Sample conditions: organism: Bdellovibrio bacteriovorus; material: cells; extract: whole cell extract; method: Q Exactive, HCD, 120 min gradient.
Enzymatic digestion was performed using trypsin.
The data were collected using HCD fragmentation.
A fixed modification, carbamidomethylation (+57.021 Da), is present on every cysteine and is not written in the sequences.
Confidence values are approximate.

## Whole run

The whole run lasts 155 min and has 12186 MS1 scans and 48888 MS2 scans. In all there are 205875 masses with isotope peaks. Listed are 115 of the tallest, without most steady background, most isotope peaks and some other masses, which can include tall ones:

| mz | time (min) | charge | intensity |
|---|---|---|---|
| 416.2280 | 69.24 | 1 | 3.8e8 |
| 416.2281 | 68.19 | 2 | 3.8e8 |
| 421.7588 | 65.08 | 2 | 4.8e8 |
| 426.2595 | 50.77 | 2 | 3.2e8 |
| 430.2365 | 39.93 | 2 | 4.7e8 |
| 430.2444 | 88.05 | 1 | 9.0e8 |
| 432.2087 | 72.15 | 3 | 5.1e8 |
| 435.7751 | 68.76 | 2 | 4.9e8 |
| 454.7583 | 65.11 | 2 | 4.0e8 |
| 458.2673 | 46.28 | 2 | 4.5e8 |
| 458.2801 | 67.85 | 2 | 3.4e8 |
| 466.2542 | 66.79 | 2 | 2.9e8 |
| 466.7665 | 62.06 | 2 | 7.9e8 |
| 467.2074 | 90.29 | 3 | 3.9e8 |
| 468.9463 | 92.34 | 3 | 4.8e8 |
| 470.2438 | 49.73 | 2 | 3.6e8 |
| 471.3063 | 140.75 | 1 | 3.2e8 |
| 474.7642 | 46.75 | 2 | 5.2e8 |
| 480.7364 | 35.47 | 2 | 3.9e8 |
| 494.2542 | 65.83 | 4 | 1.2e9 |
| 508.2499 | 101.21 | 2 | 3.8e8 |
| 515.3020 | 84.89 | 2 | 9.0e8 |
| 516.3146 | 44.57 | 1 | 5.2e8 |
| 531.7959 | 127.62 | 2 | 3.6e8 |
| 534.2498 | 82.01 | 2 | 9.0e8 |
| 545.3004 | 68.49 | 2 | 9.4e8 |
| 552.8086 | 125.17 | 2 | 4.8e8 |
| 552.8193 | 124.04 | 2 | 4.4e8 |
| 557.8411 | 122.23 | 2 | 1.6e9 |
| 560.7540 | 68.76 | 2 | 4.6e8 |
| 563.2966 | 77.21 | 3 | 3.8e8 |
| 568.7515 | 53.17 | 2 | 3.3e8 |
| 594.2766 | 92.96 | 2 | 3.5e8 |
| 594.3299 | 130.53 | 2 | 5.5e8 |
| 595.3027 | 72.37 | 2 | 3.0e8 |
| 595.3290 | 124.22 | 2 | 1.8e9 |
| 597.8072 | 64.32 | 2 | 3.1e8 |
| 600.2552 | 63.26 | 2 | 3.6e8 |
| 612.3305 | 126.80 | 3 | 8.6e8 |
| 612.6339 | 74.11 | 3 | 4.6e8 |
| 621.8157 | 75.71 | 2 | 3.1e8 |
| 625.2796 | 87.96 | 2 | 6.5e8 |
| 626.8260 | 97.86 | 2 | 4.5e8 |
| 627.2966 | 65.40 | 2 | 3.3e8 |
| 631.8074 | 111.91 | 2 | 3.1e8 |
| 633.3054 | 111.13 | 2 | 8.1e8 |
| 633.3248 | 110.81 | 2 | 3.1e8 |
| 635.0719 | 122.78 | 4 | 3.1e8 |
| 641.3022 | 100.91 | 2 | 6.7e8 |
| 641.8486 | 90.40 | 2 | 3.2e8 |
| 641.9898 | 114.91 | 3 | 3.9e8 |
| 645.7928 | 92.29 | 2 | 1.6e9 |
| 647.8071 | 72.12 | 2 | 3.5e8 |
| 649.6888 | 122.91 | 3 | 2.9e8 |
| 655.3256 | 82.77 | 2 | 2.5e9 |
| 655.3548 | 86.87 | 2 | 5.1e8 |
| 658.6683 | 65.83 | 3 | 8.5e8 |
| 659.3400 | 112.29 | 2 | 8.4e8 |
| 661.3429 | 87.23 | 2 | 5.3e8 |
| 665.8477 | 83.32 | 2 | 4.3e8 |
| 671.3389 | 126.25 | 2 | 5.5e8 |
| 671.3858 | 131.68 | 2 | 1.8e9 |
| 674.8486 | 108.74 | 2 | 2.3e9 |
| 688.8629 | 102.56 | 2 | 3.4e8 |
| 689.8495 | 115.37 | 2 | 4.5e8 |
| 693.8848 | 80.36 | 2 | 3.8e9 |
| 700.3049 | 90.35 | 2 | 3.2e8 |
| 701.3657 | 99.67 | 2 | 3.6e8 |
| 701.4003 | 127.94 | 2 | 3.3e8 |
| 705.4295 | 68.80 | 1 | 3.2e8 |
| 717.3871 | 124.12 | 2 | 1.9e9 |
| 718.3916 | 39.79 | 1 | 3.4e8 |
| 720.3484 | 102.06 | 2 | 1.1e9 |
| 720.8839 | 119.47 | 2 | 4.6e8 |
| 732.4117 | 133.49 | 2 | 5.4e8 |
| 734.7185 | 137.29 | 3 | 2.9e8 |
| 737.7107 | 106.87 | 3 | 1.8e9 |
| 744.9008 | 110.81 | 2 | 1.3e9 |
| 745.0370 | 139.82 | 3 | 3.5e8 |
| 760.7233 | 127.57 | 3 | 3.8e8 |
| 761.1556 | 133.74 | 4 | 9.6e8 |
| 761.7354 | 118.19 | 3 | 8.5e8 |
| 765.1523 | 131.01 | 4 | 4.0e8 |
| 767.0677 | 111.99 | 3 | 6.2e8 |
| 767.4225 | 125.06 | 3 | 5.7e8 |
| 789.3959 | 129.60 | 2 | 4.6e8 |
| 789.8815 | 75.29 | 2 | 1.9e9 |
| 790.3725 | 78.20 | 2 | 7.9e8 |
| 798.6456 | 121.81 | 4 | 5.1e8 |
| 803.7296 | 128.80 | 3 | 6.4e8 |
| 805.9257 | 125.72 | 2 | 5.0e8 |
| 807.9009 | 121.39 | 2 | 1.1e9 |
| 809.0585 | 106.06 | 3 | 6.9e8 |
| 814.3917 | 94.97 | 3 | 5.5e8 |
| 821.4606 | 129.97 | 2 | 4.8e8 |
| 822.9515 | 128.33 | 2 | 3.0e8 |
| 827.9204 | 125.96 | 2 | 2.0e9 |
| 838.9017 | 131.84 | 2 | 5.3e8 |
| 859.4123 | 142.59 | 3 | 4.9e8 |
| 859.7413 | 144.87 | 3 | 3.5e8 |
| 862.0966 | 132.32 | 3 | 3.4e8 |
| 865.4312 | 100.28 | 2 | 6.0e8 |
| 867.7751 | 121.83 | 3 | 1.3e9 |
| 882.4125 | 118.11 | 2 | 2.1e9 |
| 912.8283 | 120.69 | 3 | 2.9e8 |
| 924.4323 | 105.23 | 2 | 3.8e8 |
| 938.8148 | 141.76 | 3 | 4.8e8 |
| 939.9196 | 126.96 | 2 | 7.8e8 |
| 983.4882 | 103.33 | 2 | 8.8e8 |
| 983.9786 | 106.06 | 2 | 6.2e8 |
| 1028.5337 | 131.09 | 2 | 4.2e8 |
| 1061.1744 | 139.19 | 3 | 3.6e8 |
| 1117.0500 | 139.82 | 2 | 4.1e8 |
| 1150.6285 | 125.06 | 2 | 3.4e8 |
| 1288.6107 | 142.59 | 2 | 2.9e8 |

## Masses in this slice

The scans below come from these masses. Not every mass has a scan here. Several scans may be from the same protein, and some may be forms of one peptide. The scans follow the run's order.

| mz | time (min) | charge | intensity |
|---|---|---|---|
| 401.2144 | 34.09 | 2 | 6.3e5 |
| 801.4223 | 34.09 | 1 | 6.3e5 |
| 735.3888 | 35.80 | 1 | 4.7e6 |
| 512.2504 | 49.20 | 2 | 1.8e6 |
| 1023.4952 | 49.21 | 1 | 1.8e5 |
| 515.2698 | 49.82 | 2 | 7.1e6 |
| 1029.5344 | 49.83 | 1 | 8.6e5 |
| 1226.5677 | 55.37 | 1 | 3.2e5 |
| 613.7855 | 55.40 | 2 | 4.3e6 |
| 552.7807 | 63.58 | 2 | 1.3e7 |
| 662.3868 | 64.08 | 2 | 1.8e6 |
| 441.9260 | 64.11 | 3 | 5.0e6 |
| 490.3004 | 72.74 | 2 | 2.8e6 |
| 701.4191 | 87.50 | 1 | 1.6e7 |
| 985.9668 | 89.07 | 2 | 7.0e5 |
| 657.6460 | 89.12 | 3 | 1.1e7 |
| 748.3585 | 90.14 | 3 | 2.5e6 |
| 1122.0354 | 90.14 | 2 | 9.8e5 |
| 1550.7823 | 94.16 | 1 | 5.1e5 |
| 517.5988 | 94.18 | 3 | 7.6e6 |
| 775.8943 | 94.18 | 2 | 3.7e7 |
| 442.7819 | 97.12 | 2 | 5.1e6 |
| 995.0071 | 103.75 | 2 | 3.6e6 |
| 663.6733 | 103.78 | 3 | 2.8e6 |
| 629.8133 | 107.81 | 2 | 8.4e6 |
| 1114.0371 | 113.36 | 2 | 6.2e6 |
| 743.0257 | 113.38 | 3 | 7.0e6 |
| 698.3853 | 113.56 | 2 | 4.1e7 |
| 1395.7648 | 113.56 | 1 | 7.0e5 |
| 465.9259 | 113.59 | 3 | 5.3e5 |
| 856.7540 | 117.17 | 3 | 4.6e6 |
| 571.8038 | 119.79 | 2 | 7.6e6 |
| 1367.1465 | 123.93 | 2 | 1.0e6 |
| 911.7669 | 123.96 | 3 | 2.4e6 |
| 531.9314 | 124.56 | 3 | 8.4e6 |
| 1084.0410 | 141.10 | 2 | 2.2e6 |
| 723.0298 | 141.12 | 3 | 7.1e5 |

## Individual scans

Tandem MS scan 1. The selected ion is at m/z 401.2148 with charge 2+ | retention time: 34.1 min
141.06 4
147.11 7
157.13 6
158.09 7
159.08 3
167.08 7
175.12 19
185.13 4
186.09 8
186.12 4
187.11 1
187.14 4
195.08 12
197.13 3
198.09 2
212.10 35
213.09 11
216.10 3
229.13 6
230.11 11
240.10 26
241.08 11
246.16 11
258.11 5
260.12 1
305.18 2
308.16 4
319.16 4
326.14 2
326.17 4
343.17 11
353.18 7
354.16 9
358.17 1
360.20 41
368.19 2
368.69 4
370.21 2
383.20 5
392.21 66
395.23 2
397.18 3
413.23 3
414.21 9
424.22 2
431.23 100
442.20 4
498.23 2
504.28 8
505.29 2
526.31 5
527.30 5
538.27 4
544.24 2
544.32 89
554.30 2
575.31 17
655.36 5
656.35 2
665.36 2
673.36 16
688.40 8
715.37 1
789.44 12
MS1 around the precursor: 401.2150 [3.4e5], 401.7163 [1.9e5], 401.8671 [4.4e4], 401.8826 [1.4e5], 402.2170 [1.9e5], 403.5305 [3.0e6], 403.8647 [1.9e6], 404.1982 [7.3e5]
Best candidate: QELANAR (0.99)
Assignments: 157.13 = int. LA-CO; 158.09 = y1-NH3; 175.12 = y1; 185.13 = int. LA; 186.09 = int. AN; 229.13 = y2-NH3; 230.11 = a2; 240.10 = b2-H2O; 241.08 = b2-NH3; 246.16 = y2; 258.11 = b2; 343.17 = y3-NH3; 353.18 = b3-H2O; 354.16 = b3-NH3; 360.20 = y3; 370.21 = int. LANA; 392.21 = prec-H2O++; 413.23 = y4-H2O; 414.21 = y4-NH3; 424.22 = b4-H2O; 431.23 = y4; 544.32 = y5; 655.36 = y6-H2O; 673.36 = y6

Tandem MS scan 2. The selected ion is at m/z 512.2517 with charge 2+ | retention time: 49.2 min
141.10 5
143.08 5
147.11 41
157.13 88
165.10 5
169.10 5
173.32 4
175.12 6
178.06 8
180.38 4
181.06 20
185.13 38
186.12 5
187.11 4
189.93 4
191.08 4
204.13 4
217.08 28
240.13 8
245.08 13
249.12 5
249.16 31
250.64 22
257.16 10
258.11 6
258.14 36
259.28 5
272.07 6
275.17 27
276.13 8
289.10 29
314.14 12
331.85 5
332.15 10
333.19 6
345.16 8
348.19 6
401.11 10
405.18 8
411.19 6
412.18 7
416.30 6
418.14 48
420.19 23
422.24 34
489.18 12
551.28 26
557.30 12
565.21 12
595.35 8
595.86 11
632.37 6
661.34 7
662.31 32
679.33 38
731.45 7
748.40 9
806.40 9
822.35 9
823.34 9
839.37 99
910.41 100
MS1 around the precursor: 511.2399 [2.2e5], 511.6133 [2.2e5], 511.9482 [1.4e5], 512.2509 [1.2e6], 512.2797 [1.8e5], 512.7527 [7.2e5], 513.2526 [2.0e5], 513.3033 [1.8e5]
Best candidate: LACQEFQK (0.99)
Assignments: 147.11 = y1; 157.13 = a2; 185.13 = b2; 257.16 = y2-H2O; 258.11 = int. QE; 258.14 = y2-NH3; 275.17 = y2; 276.13 = int. FQ; 289.10 = int. CQ; 345.16 = b3; 411.19 = y6-H2O++; 418.14 = int. CQE; 420.19 = y6++; 422.24 = y3; 551.28 = y4; 565.21 = int. CQEF; 662.31 = y5-NH3; 679.33 = y5; 839.37 = y6; 910.41 = y7

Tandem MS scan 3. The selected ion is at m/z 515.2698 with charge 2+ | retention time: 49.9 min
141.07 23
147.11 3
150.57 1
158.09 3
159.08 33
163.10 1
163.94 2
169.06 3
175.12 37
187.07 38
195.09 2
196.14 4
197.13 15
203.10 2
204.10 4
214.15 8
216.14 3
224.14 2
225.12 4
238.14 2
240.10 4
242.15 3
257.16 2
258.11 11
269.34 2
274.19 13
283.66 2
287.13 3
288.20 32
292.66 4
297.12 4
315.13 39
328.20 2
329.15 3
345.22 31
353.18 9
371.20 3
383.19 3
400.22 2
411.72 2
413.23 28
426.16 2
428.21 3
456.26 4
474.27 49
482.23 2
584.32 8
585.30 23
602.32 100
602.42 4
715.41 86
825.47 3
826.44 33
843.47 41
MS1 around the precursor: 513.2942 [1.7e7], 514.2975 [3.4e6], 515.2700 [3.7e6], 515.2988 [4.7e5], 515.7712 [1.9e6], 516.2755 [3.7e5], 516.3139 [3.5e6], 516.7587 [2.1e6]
Best candidate: GEQLQEAVR (0.99)
Assignments: 158.09 = y1-NH3; 159.08 = a2; 169.06 = b2-H2O; 175.12 = y1; 187.07 = b2; 214.15 = int. QL-CO; 240.10 = int. EQ-H2O; 242.15 = int. QL; 257.16 = y2-NH3; 258.11 = int. EQ; 274.19 = y2; 287.13 = a3; 292.66 = y5-H2O++; 297.12 = b3-H2O; 315.13 = b3; 328.20 = y3-NH3; 329.15 = int. QEA; 345.22 = y3; 353.18 = int. EQL-H2O; 371.20 = int. EQL; 400.22 = a4; 413.23 = y7-H2O++; 428.21 = b4; 456.26 = y4-H2O; 474.27 = y4; 584.32 = y5-H2O; 585.30 = y5-NH3; 602.32 = y5; 715.41 = y6; 826.44 = y7-NH3; 843.47 = y7

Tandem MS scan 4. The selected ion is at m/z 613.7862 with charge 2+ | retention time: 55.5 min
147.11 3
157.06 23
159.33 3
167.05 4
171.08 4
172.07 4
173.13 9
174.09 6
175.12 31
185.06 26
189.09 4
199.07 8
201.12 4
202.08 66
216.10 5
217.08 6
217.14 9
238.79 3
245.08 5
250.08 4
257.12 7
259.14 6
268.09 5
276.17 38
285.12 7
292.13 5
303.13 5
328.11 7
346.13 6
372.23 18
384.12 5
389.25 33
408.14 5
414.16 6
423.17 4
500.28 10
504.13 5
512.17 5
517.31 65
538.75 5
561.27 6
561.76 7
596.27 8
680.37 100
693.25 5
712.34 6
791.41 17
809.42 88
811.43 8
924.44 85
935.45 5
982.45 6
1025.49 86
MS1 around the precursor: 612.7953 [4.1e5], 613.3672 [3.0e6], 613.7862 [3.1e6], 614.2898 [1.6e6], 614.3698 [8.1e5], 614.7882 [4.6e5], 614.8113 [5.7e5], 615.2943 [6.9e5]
Best candidate: SNTDEYQITR (0.99)
Assignments: 174.09 = a2; 175.12 = y1; 185.06 = b2-NH3; 189.09 = int. TD-CO; 199.07 = int. TD-H2O; 202.08 = b2; 216.10 = int. NT; 217.08 = int. TD; 245.08 = int. DE; 259.14 = y2-NH3; 276.17 = y2; 285.12 = b3-H2O; 292.13 = int. YQ; 303.13 = b3; 328.11 = int. TDE-H2O; 346.13 = int. TDE; 372.23 = y3-NH3; 389.25 = y3; 408.14 = int. DEY; 500.28 = y4-NH3; 517.31 = y4; 561.27 = y9-H2O++; 561.76 = y9-NH3++; 680.37 = y5; 791.41 = y6-H2O; 809.42 = y6; 924.44 = y7; 1025.49 = y8

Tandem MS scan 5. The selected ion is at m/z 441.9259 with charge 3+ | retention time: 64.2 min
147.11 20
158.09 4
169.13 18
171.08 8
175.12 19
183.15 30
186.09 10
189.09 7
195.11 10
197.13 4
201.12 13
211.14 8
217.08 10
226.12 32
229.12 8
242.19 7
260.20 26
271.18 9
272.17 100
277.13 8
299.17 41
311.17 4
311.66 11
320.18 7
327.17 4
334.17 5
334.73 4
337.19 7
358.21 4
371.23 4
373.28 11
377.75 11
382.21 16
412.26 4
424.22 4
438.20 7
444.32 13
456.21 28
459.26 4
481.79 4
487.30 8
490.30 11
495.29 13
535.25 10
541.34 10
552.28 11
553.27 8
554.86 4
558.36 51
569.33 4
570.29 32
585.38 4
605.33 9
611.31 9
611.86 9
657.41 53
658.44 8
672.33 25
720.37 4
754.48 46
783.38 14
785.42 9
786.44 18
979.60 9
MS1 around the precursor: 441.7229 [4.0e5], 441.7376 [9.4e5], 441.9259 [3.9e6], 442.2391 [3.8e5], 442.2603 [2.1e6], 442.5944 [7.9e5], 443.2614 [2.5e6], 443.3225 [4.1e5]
Best candidate: TDKPQPVNALLK (0.99)
Assignments: 147.11 = y1; 189.09 = a2; 217.08 = b2; 242.19 = y2-H2O; 260.20 = y2; 277.13 = b5-NH3++; 299.17 = int. NAL; 311.17 = int. PVN; 327.17 = b3-H2O; 334.17 = b6++; 373.28 = y3; 377.75 = y7++; 382.21 = int. PVNA; 412.26 = int. NALL; 424.22 = b4-H2O; 444.32 = y4; 481.79 = y9-NH3++; 490.30 = y9++; 495.29 = int. PVNAL; 541.34 = y5-NH3; 552.28 = b5-H2O; 558.36 = y5; 570.29 = b5; 611.86 = y11++; 754.48 = y7; 979.60 = y9

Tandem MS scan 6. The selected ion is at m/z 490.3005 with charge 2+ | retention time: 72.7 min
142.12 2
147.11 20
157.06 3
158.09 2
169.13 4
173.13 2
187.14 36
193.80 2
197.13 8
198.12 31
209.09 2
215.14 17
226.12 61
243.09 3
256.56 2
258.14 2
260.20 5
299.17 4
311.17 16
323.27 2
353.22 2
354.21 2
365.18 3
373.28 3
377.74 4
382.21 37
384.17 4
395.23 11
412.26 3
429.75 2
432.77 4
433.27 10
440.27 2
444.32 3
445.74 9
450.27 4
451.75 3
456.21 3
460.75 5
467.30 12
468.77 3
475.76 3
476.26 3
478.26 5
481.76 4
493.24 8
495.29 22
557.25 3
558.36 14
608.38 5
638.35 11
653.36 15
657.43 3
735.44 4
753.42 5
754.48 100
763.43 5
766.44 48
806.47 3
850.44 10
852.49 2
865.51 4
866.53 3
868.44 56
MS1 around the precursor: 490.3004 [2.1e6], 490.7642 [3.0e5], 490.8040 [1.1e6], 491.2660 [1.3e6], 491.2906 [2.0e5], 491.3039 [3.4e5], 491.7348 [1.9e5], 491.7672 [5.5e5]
Relative to scan 5, this peptide measures about 344.17 Da lighter. The peaks in common include scan 5's y1, y2, y3, y4, y5, y7 and y7++. Moved by the same mass: scan 5's b5 to 226.12 (b2 here).
Best candidate: PQPVNALLK (0.99)
Assignments: 147.11 = y1; 198.12 = a2; 209.09 = b2-NH3; 226.12 = b2; 260.20 = y2; 299.17 = int. NAL; 311.17 = int. PVN; 373.28 = y3; 377.74 = y7++; 382.21 = int. PVNA; 412.26 = int. NALL; 444.32 = y4; 495.29 = int. PVNAL; 558.36 = y5; 608.38 = int. PVNALL; 657.43 = y6; 754.48 = y7; 865.51 = y8-NH3

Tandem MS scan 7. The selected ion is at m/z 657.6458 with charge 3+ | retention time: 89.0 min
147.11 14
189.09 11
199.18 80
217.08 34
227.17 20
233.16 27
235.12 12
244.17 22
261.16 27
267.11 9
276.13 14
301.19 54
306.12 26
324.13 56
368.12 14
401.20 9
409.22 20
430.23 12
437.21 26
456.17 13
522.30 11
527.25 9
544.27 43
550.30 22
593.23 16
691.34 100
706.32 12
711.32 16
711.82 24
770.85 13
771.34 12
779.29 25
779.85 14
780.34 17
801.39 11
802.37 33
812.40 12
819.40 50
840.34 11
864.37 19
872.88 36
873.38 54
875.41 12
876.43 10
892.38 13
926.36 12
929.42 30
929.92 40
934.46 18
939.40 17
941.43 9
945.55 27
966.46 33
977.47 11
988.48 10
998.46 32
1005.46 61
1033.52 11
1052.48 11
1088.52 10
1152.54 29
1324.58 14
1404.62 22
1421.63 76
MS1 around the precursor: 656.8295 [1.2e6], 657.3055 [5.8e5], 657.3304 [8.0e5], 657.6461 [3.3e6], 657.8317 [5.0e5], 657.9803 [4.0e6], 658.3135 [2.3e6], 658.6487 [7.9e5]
Best candidate: ILGEHPGDGEFQFNEGPK (0.99)
Assignments: 147.11 = y1; 199.18 = a2; 227.17 = b2; 235.12 = int. HP; 244.17 = y2; 267.11 = int. EH; 276.13 = int. FQ; 301.19 = y3; 306.12 = int. GEH-H2O; 324.13 = int. GEH; 401.20 = b8-H2O++; 430.23 = y4; 437.21 = int. LGEH; 456.17 = int. PGDGE; 522.30 = a5; 527.25 = y5-NH3; 544.27 = y5; 550.30 = b5; 691.34 = y6; 711.32 = y13++; 711.82 = y13++ iso1; 770.85 = y14-H2O++; 779.85 = y14++; 780.34 = y14++ iso1; 801.39 = b8-H2O; 802.37 = y7-NH3; 819.40 = b8; 864.37 = y16-NH3++; 872.88 = y16++; 873.38 = y16++ iso1; 876.43 = b9; 929.42 = y17++; 929.92 = y17++ iso1; 966.46 = y8; 977.47 = a10; 1005.46 = b10; 1152.54 = b11; 1324.58 = y12; 1404.62 = y13-NH3; 1421.63 = y13

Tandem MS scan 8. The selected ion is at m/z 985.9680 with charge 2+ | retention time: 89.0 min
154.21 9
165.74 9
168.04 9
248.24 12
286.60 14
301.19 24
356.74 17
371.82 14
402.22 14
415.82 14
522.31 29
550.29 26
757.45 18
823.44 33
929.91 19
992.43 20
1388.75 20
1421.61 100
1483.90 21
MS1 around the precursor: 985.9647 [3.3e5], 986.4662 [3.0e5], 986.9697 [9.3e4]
The same neutral mass as scan 7, in a different charge state and at about the same time. Recurring here: that scan's b5, y3 and y13.
Best candidate: ILGEHPGDGEFQFNEGPK (0.60)
Assignments: 301.19 = y3; 522.31 = a5; 550.29 = b5; 1421.61 = y13

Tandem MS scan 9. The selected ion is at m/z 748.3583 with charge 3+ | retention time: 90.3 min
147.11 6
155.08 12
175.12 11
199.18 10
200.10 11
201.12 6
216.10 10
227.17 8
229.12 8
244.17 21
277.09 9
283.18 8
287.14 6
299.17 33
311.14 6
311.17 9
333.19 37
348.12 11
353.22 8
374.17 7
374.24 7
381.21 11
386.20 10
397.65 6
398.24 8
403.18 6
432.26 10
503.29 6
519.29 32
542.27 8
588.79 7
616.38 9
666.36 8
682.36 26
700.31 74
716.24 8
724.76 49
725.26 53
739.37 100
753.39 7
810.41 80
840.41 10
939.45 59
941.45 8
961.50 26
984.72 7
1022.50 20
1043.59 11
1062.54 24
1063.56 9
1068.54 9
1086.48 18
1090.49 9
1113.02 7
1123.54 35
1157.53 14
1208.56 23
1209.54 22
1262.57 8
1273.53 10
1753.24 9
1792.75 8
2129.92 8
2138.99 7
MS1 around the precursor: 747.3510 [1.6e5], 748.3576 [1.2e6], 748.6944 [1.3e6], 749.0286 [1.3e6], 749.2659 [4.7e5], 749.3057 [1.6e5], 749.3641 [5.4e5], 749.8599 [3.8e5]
Best candidate: QAVVSAQSSLDAM[+15.9949]EAGYSVGTR (0.99)
Assignments: 175.12 = y1; 200.10 = b2; 201.12 = int. SL; 216.10 = int. QS; 229.12 = int. LD; 277.09 = int. M[+15.9949]E; 287.14 = int. SAQ; 299.17 = b3; 333.19 = y3; 348.12 = int. AM[+15.9949]E; 374.17 = int. SAQS; 381.21 = b4-NH3; 386.20 = int. VSAQ; 398.24 = b4; 403.18 = int. SSLD; 432.26 = y4; 519.29 = y5; 666.36 = b7-H2O; 682.36 = y6; 739.37 = y7; 753.39 = b8-H2O; 810.41 = y8; 840.41 = b9-H2O; 939.45 = y9; 1022.50 = y20++; 1068.54 = b11-H2O; 1086.48 = y10; 1157.53 = y11; 1208.56 = y12-CH4SO

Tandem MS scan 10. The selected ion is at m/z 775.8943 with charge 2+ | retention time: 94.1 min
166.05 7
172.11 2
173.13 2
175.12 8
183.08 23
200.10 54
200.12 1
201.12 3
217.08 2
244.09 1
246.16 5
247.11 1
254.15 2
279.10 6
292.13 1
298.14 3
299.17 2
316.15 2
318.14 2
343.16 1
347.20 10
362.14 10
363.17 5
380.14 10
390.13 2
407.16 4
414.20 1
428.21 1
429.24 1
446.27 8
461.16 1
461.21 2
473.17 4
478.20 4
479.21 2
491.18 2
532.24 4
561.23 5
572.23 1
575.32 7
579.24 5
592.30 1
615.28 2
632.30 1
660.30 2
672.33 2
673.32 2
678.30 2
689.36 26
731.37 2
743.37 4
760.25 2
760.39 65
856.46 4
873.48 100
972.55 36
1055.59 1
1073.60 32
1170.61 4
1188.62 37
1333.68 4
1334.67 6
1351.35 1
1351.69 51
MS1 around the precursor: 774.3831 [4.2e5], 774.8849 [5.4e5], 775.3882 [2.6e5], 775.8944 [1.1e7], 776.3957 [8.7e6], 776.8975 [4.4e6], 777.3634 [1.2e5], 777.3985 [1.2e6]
Best candidate: AQYDTVLANEVTAR (0.99)
Assignments: 172.11 = a2; 173.13 = int. TV-CO; 175.12 = y1; 183.08 = b2-NH3; 200.10 = b2; 201.12 = int. TV; 217.08 = int. DT; 244.09 = int. NE; 246.16 = y2; 279.10 = int. YD; 292.13 = int. QY; 298.14 = int. DTV-H2O; 299.17 = int. LAN; 316.15 = int. DTV; 343.16 = int. NEV; 347.20 = y3; 362.14 = int. YDT-H2O; 363.17 = b3; 380.14 = int. YDT; 407.16 = int. QYD; 414.20 = int. ANEV; 428.21 = int. LANE; 429.24 = int. DTVL; 446.27 = y4; 478.20 = b4; 479.21 = int. YDTV; 561.23 = b5-H2O; 575.32 = y5; 579.24 = b5; 660.30 = b6-H2O; 672.33 = y6-NH3; 689.36 = y6; 731.37 = y13-H2O++; 743.37 = y7-NH3; 760.39 = y7; 856.46 = y8-NH3; 873.48 = y8; 972.55 = y9; 1055.59 = y10-H2O; 1073.60 = y10; 1170.61 = y11-H2O; 1188.62 = y11; 1333.68 = y12-H2O; 1334.67 = y12-NH3; 1351.69 = y12

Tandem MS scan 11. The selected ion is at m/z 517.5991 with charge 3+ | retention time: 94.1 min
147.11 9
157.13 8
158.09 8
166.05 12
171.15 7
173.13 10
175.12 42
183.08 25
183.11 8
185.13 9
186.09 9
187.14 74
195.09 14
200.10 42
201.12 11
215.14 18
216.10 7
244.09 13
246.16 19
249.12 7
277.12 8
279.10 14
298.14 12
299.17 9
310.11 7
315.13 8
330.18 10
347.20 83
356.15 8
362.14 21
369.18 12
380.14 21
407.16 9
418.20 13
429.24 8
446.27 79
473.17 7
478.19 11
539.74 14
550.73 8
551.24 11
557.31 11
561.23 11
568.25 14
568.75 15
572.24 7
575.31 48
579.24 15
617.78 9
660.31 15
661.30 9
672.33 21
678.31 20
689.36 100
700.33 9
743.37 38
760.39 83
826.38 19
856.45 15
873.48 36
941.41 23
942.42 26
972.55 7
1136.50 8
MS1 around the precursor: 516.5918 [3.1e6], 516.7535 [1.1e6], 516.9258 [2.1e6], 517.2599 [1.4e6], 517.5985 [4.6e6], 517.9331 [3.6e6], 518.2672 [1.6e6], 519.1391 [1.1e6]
The same neutral mass as scan 10, at another charge and at about the same time. The peaks in common include that scan's y2, y3, y4, y5, y6, y7, y8 and y9.
Best candidate: AQYDTVLANEVTAR (0.99)
Assignments: 157.13 = int. LA-CO; 158.09 = y1-NH3; 173.13 = int. TV-CO; 175.12 = y1; 183.08 = b2-NH3; 183.11 = int. TV-H2O; 185.13 = int. LA; 186.09 = int. AN; 200.10 = b2; 201.12 = int. TV; 216.10 = int. NE-CO; 244.09 = int. NE; 246.16 = y2; 279.10 = int. YD; 299.17 = int. LAN; 315.13 = int. ANE; 330.18 = y3-NH3; 347.20 = y3; 362.14 = int. YDT-H2O; 380.14 = int. YDT; 407.16 = int. QYD; 429.24 = int. DTVL; 446.27 = y4; 478.19 = b4; 557.31 = y5-H2O; 561.23 = b5-H2O; 575.31 = y5; 579.24 = b5; 672.33 = y6-NH3; 678.31 = b6; 689.36 = y6; 743.37 = y7-NH3; 760.39 = y7; 856.45 = y8-NH3; 873.48 = y8; 972.55 = y9

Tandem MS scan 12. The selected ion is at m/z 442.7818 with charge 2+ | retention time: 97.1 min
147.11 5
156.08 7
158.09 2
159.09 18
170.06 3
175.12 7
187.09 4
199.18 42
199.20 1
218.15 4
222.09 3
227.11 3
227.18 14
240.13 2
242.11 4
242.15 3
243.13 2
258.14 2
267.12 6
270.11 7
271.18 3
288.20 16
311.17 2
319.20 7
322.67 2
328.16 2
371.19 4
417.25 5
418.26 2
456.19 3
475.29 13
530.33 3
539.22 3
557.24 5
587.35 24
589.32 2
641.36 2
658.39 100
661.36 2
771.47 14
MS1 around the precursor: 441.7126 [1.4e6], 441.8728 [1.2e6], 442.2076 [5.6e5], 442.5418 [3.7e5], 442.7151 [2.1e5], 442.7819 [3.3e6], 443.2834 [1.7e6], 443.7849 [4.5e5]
Best candidate: LLAGLEIR (0.99)
Assignments: 158.09 = y1-NH3; 175.12 = y1; 199.18 = a2; 227.18 = b2; 242.15 = int. LAG; 243.13 = int. LE; 271.18 = y2-NH3; 288.20 = y2; 371.19 = int. AGLE; 417.25 = y3; 530.33 = y4; 587.35 = y5; 641.36 = y6-NH3; 658.39 = y6; 771.47 = y7

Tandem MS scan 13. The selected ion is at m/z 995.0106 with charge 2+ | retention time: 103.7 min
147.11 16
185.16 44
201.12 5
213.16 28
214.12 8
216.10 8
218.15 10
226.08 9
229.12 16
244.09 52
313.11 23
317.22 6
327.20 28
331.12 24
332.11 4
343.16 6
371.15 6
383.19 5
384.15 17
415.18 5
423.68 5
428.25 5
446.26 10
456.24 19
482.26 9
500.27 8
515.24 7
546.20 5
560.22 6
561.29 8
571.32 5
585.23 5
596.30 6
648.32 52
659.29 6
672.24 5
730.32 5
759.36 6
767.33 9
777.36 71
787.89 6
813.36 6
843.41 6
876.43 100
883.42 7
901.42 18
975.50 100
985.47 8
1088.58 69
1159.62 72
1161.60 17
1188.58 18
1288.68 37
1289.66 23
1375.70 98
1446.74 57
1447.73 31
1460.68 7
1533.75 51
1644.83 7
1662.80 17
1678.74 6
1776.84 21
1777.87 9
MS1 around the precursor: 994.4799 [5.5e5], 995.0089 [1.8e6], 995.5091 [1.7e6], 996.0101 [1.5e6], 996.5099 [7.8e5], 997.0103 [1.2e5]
Best candidate: LVNESASEALVVESDEVAK (0.90)
Assignments: 147.11 = y1; 185.16 = a2; 201.12 = y2-NH3; 213.16 = b2; 214.12 = int. VN; 216.10 = int. NE-CO; 218.15 = y2; 226.08 = int. NE-H2O; 229.12 = int. VE; 244.09 = int. NE; 313.11 = int. NES-H2O; 317.22 = y3; 327.20 = b3; 331.12 = int. NES; 332.11 = int. ESD; 343.16 = int. VNE; 415.18 = int. DEVA; 428.25 = y4-H2O; 446.26 = y4; 456.24 = b4; 561.29 = y5; 571.32 = y11-H2O++; 596.30 = b6-H2O; 648.32 = y6; 759.36 = y7-H2O; 777.36 = y7; 813.36 = b8-NH3; 876.43 = y8; 883.42 = b9-H2O; 901.42 = b9; 975.50 = y9; 1088.58 = y10; 1159.62 = y11; 1288.68 = y12; 1375.70 = y13; 1446.74 = y14; 1533.75 = y15; 1662.80 = y16; 1776.84 = y17

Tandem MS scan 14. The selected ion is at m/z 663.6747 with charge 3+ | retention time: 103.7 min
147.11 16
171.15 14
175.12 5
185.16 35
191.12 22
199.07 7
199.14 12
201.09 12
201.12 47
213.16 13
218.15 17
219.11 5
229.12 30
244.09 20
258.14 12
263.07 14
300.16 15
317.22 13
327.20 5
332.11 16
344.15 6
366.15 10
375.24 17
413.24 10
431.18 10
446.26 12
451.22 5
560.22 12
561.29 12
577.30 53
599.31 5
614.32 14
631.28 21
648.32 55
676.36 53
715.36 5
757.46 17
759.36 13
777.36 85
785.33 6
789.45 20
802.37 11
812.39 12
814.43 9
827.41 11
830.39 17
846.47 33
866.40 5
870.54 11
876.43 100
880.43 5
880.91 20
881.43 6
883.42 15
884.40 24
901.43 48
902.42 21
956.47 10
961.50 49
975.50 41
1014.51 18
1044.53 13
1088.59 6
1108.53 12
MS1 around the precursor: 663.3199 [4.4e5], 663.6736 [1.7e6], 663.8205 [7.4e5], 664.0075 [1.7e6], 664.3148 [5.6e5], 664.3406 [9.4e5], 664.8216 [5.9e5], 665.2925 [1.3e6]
The same neutral mass as scan 13, in a different charge state and at about the same time. The peaks in common include that scan's y3, y4, y5, y6, y7, y8, y9 and y10.
Best candidate: LVNESASEALVVESDEVAK (0.99)
Assignments: 147.11 = y1; 171.15 = int. VV-CO; 185.16 = a2; 199.14 = int. VV; 201.09 = int. EA; 201.12 = y2-NH3; 213.16 = b2; 218.15 = y2; 229.12 = int. VE; 244.09 = int. NE; 300.16 = int. EVA; 317.22 = y3; 327.20 = b3; 332.11 = int. ESD; 413.24 = int. EALV; 446.26 = y4; 561.29 = y5; 614.32 = b6; 648.32 = y6; 715.36 = y14-NH3++; 759.36 = y7-H2O; 777.36 = y7; 812.39 = b8-H2O; 830.39 = b8; 876.43 = y8; 880.43 = y17-NH3++; 883.42 = b9-H2O; 884.40 = b9-NH3; 901.43 = b9; 975.50 = y9; 1014.51 = b10; 1088.59 = y10

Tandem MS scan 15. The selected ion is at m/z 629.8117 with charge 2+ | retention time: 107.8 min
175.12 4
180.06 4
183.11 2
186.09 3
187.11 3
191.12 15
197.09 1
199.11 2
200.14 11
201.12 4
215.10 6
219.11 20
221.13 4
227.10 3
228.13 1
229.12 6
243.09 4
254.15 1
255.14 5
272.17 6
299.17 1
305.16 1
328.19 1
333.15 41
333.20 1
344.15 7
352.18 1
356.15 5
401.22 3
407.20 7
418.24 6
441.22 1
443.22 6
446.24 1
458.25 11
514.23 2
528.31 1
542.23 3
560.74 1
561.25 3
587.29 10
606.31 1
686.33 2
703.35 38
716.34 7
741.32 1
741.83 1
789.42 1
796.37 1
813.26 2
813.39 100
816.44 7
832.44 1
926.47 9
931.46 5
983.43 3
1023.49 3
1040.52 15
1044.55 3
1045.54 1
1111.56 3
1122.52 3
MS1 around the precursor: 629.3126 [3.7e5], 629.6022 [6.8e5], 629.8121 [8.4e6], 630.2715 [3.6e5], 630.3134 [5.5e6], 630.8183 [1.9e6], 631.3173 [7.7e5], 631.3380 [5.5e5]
Best candidate: FANLPEEWPR (0.99)
Assignments: 175.12 = y1; 186.09 = int. AN; 191.12 = a2; 199.11 = int. PE-CO; 200.14 = int. NL-CO; 219.11 = b2; 227.10 = int. PE; 228.13 = int. NL; 255.14 = y2-NH3; 272.17 = y2; 299.17 = int. ANL; 305.16 = a3; 333.15 = b3; 356.15 = int. PEE; 407.20 = y6++; 418.24 = a4; 441.22 = y3-NH3; 446.24 = b4; 458.25 = y3; 542.23 = int. PEEW; 587.29 = y4; 716.34 = y5; 796.37 = y6-NH3; 813.39 = y6; 926.47 = y7; 1023.49 = y8-NH3; 1040.52 = y8; 1111.56 = y9
Likely interfering peptide: VDLDLPTMQAR, charge 2, m/z 629.83; its peaks: 215.10 = b2; 328.19 = b3; 443.22 = b4; 606.31 = y5; 703.35 = y6; 816.44 = y7; 931.46 = y8; 1044.55 = y9

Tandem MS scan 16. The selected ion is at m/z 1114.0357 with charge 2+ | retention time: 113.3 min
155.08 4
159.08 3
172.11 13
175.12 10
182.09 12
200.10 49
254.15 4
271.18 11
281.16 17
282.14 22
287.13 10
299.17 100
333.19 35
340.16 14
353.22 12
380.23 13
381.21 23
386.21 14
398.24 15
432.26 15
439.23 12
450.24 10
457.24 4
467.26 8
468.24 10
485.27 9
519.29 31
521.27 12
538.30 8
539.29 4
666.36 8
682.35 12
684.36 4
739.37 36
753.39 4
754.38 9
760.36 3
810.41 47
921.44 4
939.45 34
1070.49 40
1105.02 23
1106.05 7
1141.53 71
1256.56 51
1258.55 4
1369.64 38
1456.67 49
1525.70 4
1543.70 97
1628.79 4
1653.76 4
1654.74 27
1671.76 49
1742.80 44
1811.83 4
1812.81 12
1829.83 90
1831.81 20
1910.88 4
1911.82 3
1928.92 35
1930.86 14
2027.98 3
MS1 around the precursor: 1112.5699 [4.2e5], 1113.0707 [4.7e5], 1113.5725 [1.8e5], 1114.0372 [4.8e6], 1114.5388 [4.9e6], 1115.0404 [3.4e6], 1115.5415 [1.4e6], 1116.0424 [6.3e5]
Against scan 9, the neutral mass is about 16.00 Da lighter. The peaks in common include scan 9's y1, y3, y4, y5, y6, y7, y8 and y9. Shifted by that mass: scan 9's y10 to 1070.49, y11 to 1141.53.
Best candidate: QAVVSAQSSLDAMEAGYSVGTR (0.99)
Assignments: 159.08 = int. SA; 172.11 = a2; 175.12 = y1; 182.09 = b2-H2O; 200.10 = b2; 271.18 = a3; 281.16 = b3-H2O; 282.14 = b3-NH3; 287.13 = int. SAQ; 299.17 = b3; 333.19 = y3; 380.23 = b4-H2O; 381.21 = b4-NH3; 386.21 = int. VSAQ; 398.24 = b4; 432.26 = y4; 467.26 = b5-H2O; 468.24 = b5-NH3; 485.27 = b5; 519.29 = y5; 538.30 = b6-H2O; 539.29 = b6-NH3; 666.36 = b7-H2O; 682.35 = y6; 684.36 = b7; 739.37 = y7; 753.39 = b8-H2O; 754.38 = b8-NH3; 810.41 = y8; 921.44 = y9-H2O; 939.45 = y9; 1070.49 = y10; 1105.02 = prec-H2O++; 1141.53 = y11; 1256.56 = y12; 1369.64 = y13; 1456.67 = y14; 1525.70 = y15-H2O; 1543.70 = y15; 1653.76 = y16-H2O; 1654.74 = y16-NH3; 1671.76 = y16; 1742.80 = y17; 1811.83 = y18-H2O; 1812.81 = y18-NH3; 1829.83 = y18; 1910.88 = y19-H2O; 2027.98 = y20

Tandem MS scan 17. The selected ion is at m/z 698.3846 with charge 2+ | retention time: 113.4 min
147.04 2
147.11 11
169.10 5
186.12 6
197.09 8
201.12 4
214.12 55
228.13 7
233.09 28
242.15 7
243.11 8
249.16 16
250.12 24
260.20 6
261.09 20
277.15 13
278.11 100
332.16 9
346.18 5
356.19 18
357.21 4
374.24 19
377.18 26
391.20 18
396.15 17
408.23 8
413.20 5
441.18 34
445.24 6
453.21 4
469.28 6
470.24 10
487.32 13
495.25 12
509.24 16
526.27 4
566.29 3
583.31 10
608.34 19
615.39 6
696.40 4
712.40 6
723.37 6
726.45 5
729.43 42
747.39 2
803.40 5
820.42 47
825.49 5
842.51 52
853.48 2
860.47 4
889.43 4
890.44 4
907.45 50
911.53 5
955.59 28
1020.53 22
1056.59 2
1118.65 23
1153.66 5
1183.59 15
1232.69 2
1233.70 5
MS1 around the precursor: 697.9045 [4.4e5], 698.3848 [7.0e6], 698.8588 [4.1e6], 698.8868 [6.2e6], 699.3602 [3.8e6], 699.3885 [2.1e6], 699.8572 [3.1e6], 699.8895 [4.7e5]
Best candidate: YNYLINQLNIK (0.99)
Assignments: 147.11 = y1; 228.13 = int. IN; 242.15 = int. QL; 243.11 = int. NQ; 249.16 = int. YL-CO; 250.12 = a2; 260.20 = y2; 261.09 = b2-NH3; 277.15 = int. YL; 278.11 = b2; 356.19 = int. INQ; 357.21 = y3-NH3; 374.24 = y3; 391.20 = int. NYL; 441.18 = b3; 469.28 = int. LINQ; 470.24 = int. NQLN; 487.32 = y4; 608.34 = y10-NH3++; 615.39 = y5; 712.40 = y6-NH3; 729.43 = y6; 825.49 = y7-NH3; 842.51 = y7; 955.59 = y8; 1118.65 = y9; 1232.69 = y10

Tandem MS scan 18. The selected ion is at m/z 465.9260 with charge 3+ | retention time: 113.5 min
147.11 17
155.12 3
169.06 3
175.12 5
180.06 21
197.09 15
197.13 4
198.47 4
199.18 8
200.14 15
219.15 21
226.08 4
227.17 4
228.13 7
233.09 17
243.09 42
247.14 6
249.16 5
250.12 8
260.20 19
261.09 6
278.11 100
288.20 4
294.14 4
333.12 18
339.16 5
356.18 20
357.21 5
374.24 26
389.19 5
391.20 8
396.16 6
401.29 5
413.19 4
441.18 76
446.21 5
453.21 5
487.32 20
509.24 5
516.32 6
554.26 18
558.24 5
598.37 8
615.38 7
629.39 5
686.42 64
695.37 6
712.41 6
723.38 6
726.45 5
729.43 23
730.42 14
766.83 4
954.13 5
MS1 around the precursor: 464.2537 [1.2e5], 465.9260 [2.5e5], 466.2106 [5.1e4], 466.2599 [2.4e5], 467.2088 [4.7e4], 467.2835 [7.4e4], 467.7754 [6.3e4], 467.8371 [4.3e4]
Same neutral mass as scan 17, at another charge and at about the same time. Shared peaks include that scan's b2, b3, y1, y2, y3, y4, y5 and y6.
Best candidate: YNYLINQLNIK (0.99)
Assignments: 147.11 = y1; 199.18 = int. LI-CO; 200.14 = int. IN-CO; 227.17 = int. LI; 228.13 = int. IN; 250.12 = a2; 260.20 = y2; 261.09 = b2-NH3; 278.11 = b2; 357.21 = y3-NH3; 374.24 = y3; 391.20 = int. NYL; 413.19 = a3; 441.18 = b3; 487.32 = y4; 554.26 = b4; 615.38 = y5; 712.41 = y6-NH3; 729.43 = y6

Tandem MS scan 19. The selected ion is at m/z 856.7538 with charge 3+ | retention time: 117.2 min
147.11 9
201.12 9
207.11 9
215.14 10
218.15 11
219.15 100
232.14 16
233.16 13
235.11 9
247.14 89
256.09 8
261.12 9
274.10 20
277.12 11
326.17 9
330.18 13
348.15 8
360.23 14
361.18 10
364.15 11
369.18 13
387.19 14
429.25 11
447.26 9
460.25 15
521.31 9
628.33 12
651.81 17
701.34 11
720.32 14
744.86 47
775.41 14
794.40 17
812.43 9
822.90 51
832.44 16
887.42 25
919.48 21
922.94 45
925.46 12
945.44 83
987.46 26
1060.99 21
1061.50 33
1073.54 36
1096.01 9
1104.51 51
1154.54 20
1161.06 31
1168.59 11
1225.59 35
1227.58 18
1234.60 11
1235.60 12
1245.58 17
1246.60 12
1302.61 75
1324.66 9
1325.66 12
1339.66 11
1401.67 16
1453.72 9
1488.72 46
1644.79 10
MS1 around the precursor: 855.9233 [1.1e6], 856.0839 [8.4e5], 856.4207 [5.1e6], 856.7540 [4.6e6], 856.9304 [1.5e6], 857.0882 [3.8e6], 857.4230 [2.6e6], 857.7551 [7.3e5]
Best candidate: VFLSFEAEGVSVGGDKPQMEVEGR with an M+1 precursor (0.99)
Assignments: 201.12 = int. LS; 207.11 = int. SF-CO; 219.15 = a2; 232.14 = y2; 235.11 = int. SF; 247.14 = b2; 277.12 = int. FE; 348.15 = int. FEA; 360.23 = b3; 361.18 = y3; 364.15 = int. SFE; 429.25 = b4-H2O; 447.26 = b4; 460.25 = y4; 651.81 = y12++; 701.34 = y13++; 744.86 = y14++; 794.40 = b7; 822.90 = y16++; 887.42 = y17++; 922.94 = y18++; 945.44 = y8; 987.46 = y19++; 1060.99 = y20++; 1061.50 = y20++ iso1; 1073.54 = y9; 1096.01 = y21-NH3++; 1104.51 = y21++; 1161.06 = y22++; 1225.59 = y23-H2O++; 1227.58 = y11-H2O; 1245.58 = y11; 1302.61 = y12; 1401.67 = y13; 1488.72 = y14; 1644.79 = y16

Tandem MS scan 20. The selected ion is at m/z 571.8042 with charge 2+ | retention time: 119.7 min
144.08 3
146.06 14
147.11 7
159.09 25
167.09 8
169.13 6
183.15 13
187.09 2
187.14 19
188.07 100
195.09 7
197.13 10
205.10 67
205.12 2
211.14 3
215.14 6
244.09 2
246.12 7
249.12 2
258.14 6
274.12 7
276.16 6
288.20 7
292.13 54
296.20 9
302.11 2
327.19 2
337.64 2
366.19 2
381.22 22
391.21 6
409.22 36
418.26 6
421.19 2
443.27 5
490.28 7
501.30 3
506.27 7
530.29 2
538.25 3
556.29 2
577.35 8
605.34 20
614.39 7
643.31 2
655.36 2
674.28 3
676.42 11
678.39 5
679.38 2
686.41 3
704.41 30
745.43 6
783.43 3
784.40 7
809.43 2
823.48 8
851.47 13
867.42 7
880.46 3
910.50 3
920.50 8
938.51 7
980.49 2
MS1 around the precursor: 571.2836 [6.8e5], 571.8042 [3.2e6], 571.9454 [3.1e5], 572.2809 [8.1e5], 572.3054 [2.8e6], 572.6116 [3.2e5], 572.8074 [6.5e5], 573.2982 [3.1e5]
Best candidate: TLGHPVVFSW (0.99)
Assignments: 159.09 = Imm-W; 167.09 = int. GH-CO; 187.09 = y1-H2O; 187.14 = a2; 195.09 = int. GH; 197.13 = b2-H2O; 205.10 = y1; 215.14 = b2; 274.12 = y2-H2O; 292.13 = y2; 296.20 = int. PVV; 381.22 = a4; 391.21 = b4-H2O; 409.22 = b4; 421.19 = y3-H2O; 506.27 = b5; 530.29 = int. PVVFS; 577.35 = a6; 605.34 = b6; 676.42 = a7; 704.41 = b7; 823.48 = a8; 851.47 = b8; 920.50 = b9-H2O; 938.51 = b9

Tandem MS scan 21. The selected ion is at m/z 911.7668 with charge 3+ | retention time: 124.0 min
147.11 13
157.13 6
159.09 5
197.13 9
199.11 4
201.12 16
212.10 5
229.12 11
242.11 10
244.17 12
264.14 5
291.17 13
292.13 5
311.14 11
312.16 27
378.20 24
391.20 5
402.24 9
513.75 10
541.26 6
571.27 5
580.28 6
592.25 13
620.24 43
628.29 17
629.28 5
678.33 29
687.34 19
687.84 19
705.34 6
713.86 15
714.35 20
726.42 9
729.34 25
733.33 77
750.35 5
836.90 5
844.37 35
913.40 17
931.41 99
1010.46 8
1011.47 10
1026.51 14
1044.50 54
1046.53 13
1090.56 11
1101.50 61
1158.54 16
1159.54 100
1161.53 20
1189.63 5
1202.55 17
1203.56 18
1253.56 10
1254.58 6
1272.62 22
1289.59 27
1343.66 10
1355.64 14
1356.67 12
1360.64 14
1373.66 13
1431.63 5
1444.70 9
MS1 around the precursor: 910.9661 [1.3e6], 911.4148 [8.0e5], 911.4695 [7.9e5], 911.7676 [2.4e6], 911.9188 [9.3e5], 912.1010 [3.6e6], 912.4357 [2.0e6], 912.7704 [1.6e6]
Best candidate: [-17.0265]-QAQDGHLPTLDLTASTGISDTSYSGSK (0.99)
Assignments: 147.11 = y1; 199.11 = int. PT; 201.12 = int. IS; 229.12 = int. LD; 291.17 = y3; 311.14 = b3; 378.20 = y4; 513.75 = b10-H2O++; 541.26 = y5; 571.27 = b11-H2O++; 580.28 = b11++; 592.25 = a6; 620.24 = b6; 628.29 = y6; 678.33 = b13-H2O++; 687.34 = b13++; 687.84 = b13++ iso1; 705.34 = a7; 713.86 = b14-H2O++; 714.35 = b14-NH3++; 729.34 = y7; 733.33 = b7; 836.90 = b17-NH3++; 844.37 = y8; 931.41 = y9; 1026.51 = b10-H2O; 1101.50 = y11; 1159.54 = b11; 1202.55 = y12; 1203.56 = y24-NH3++; 1272.62 = b12; 1289.59 = y13; 1355.64 = b13-H2O; 1360.64 = y14; 1373.66 = b13; 1444.70 = b14

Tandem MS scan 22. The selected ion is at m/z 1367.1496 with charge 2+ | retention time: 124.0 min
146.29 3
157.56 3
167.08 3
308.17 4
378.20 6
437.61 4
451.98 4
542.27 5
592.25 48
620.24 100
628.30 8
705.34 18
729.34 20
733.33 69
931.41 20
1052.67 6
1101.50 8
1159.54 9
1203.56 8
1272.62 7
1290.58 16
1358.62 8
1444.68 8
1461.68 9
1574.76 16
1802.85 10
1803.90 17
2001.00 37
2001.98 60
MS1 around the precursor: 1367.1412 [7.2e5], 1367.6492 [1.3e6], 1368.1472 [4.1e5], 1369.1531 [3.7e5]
The same neutral mass as scan 21, in a different charge state and at about the same time. Shared peaks include that scan's b7, b11, b12, b14, y4, y6, y7 and y11.
Best candidate: [-17.0265]-QAQDGHLPTLDLTASTGISDTSYSGSK (0.90)
Assignments: 308.17 = int. GHL; 378.20 = y4; 592.25 = a6; 620.24 = b6; 628.30 = y6; 729.34 = y7; 733.33 = b7; 931.41 = b9; 1101.50 = y11; 1159.54 = b11; 1203.56 = y24-NH3++; 1272.62 = b12; 1358.62 = prec-NH3++; 1444.68 = b14; 1461.68 = y15; 1574.76 = y16; 1802.85 = y18

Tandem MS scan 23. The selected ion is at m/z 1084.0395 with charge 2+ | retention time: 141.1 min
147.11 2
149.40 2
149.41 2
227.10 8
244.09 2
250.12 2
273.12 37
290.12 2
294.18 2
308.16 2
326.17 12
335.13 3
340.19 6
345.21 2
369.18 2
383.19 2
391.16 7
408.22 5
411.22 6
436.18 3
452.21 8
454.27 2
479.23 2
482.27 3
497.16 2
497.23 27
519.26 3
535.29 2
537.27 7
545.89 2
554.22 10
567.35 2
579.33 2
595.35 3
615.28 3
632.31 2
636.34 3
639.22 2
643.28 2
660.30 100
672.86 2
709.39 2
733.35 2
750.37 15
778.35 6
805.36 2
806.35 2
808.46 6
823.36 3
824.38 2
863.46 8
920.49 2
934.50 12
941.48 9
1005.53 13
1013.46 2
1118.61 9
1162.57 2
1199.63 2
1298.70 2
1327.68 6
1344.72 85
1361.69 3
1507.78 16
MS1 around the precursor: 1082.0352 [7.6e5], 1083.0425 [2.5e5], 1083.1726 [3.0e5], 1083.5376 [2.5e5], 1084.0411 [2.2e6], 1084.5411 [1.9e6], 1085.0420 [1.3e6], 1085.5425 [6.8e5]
Best candidate: [-17.0265]-QITGNYYPELAALNVENFK (0.99)
Assignments: 147.11 = y1; 227.10 = int. PE; 244.09 = int. EN; 273.12 = int. TGN; 294.18 = y2; 308.16 = b3-H2O; 326.17 = b3; 335.13 = int. GNY; 340.19 = int. PEL; 383.19 = b4; 391.16 = int. ENF; 408.22 = y3; 411.22 = int. PELA; 436.18 = int. TGNY; 479.23 = b5-H2O; 497.23 = b5; 519.26 = y4-H2O; 537.27 = y4; 636.34 = y5; 643.28 = b6-NH3; 660.30 = b6; 672.86 = y12++; 733.35 = y6-NH3; 750.37 = y6; 805.36 = b7-H2O; 823.36 = b7; 863.46 = y7; 934.50 = y8; 1005.53 = y9; 1118.61 = y10; 1327.68 = y12-NH3; 1344.72 = y12; 1507.78 = y13

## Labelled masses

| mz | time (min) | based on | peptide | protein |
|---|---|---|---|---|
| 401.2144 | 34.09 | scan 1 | QELANAR | tolC |
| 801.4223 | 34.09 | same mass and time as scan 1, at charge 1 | QELANAR | tolC |
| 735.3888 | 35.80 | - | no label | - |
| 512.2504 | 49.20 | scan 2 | LACQEFQK | Uncharacterized protein (Q6MH08) |
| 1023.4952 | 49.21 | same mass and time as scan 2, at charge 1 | LACQEFQK | Uncharacterized protein (Q6MH08) |
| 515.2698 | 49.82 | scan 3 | GEQLQEAVR | Uncharacterized protein (Q6MH08) |
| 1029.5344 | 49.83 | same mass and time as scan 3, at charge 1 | GEQLQEAVR | Uncharacterized protein (Q6MH08) |
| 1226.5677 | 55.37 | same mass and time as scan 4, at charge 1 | SNTDEYQITR | Uncharacterized protein (Q6MH08) |
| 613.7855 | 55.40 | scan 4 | SNTDEYQITR | Uncharacterized protein (Q6MH08) |
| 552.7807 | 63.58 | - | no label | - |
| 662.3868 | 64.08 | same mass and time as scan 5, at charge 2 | TDKPQPVNALLK | tolC |
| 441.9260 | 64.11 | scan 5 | TDKPQPVNALLK | tolC |
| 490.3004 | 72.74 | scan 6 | PQPVNALLK | tolC |
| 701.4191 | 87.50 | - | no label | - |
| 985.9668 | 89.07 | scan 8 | ILGEHPGDGEFQFNEGPK (uncertain) | Uncharacterized protein (Q6MH08), if the peptide is right |
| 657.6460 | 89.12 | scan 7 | ILGEHPGDGEFQFNEGPK | Uncharacterized protein (Q6MH08) |
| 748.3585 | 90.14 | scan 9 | QAVVSAQSSLDAM[+15.9949]EAGYSVGTR | tolC |
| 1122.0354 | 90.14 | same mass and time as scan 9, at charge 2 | QAVVSAQSSLDAM[+15.9949]EAGYSVGTR | tolC |
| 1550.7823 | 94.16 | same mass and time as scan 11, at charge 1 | AQYDTVLANEVTAR | tolC |
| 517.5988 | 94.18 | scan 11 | AQYDTVLANEVTAR | tolC |
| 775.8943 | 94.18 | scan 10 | AQYDTVLANEVTAR | tolC |
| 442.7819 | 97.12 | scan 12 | LLAGLEIR | Uncharacterized protein (Q6MH08) |
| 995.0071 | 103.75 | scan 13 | LVNESASEALVVESDEVAK | Uncharacterized protein (Q6MH08) |
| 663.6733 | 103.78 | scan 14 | LVNESASEALVVESDEVAK | Uncharacterized protein (Q6MH08) |
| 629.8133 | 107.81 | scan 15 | FANLPEEWPR | Uncharacterized protein (Q6MH08) |
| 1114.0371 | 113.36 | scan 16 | QAVVSAQSSLDAMEAGYSVGTR | tolC |
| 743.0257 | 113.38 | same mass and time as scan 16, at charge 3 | QAVVSAQSSLDAMEAGYSVGTR | tolC |
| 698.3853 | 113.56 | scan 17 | YNYLINQLNIK | tolC |
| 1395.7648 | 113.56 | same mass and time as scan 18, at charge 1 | YNYLINQLNIK | tolC |
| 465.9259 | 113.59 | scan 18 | YNYLINQLNIK | tolC |
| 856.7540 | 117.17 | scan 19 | VFLSFEAEGVSVGGDKPQMEVEGR with an M+1 precursor | Uncharacterized protein (Q6MH08) |
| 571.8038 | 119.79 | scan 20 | TLGHPVVFSW | Uncharacterized protein (Q6MH08) |
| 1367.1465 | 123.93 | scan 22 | [-17.0265]-QAQDGHLPTLDLTASTGISDTSYSGSK | tolC |
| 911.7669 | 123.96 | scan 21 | [-17.0265]-QAQDGHLPTLDLTASTGISDTSYSGSK | tolC |
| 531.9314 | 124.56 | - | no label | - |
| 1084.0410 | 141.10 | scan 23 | [-17.0265]-QITGNYYPELAALNVENFK | tolC |
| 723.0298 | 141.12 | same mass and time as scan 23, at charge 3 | [-17.0265]-QITGNYYPELAALNVENFK | tolC |

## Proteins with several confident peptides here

- Scans 1, 5, 6, 9, 10, 11, 16, 17, 18, 21, 22 and 23: 8 peptides of Outer membrane protein TolC (tolC, P02930, Escherichia coli). These scans cover residues 181-194, 206-236, 261-287, 368-389 and 406-423 of its 493 residues.
- Scans 2, 3, 4, 7, 12, 13, 14, 15, 19 and 20: 9 peptides of Uncharacterized protein (Bd3757, Q6MH08). These scans cover residues 40-49, 65-73, 76-83, 107-138, 158-175, 180-189 and 198-226 of its 226 residues. Scan 8 may belong here too.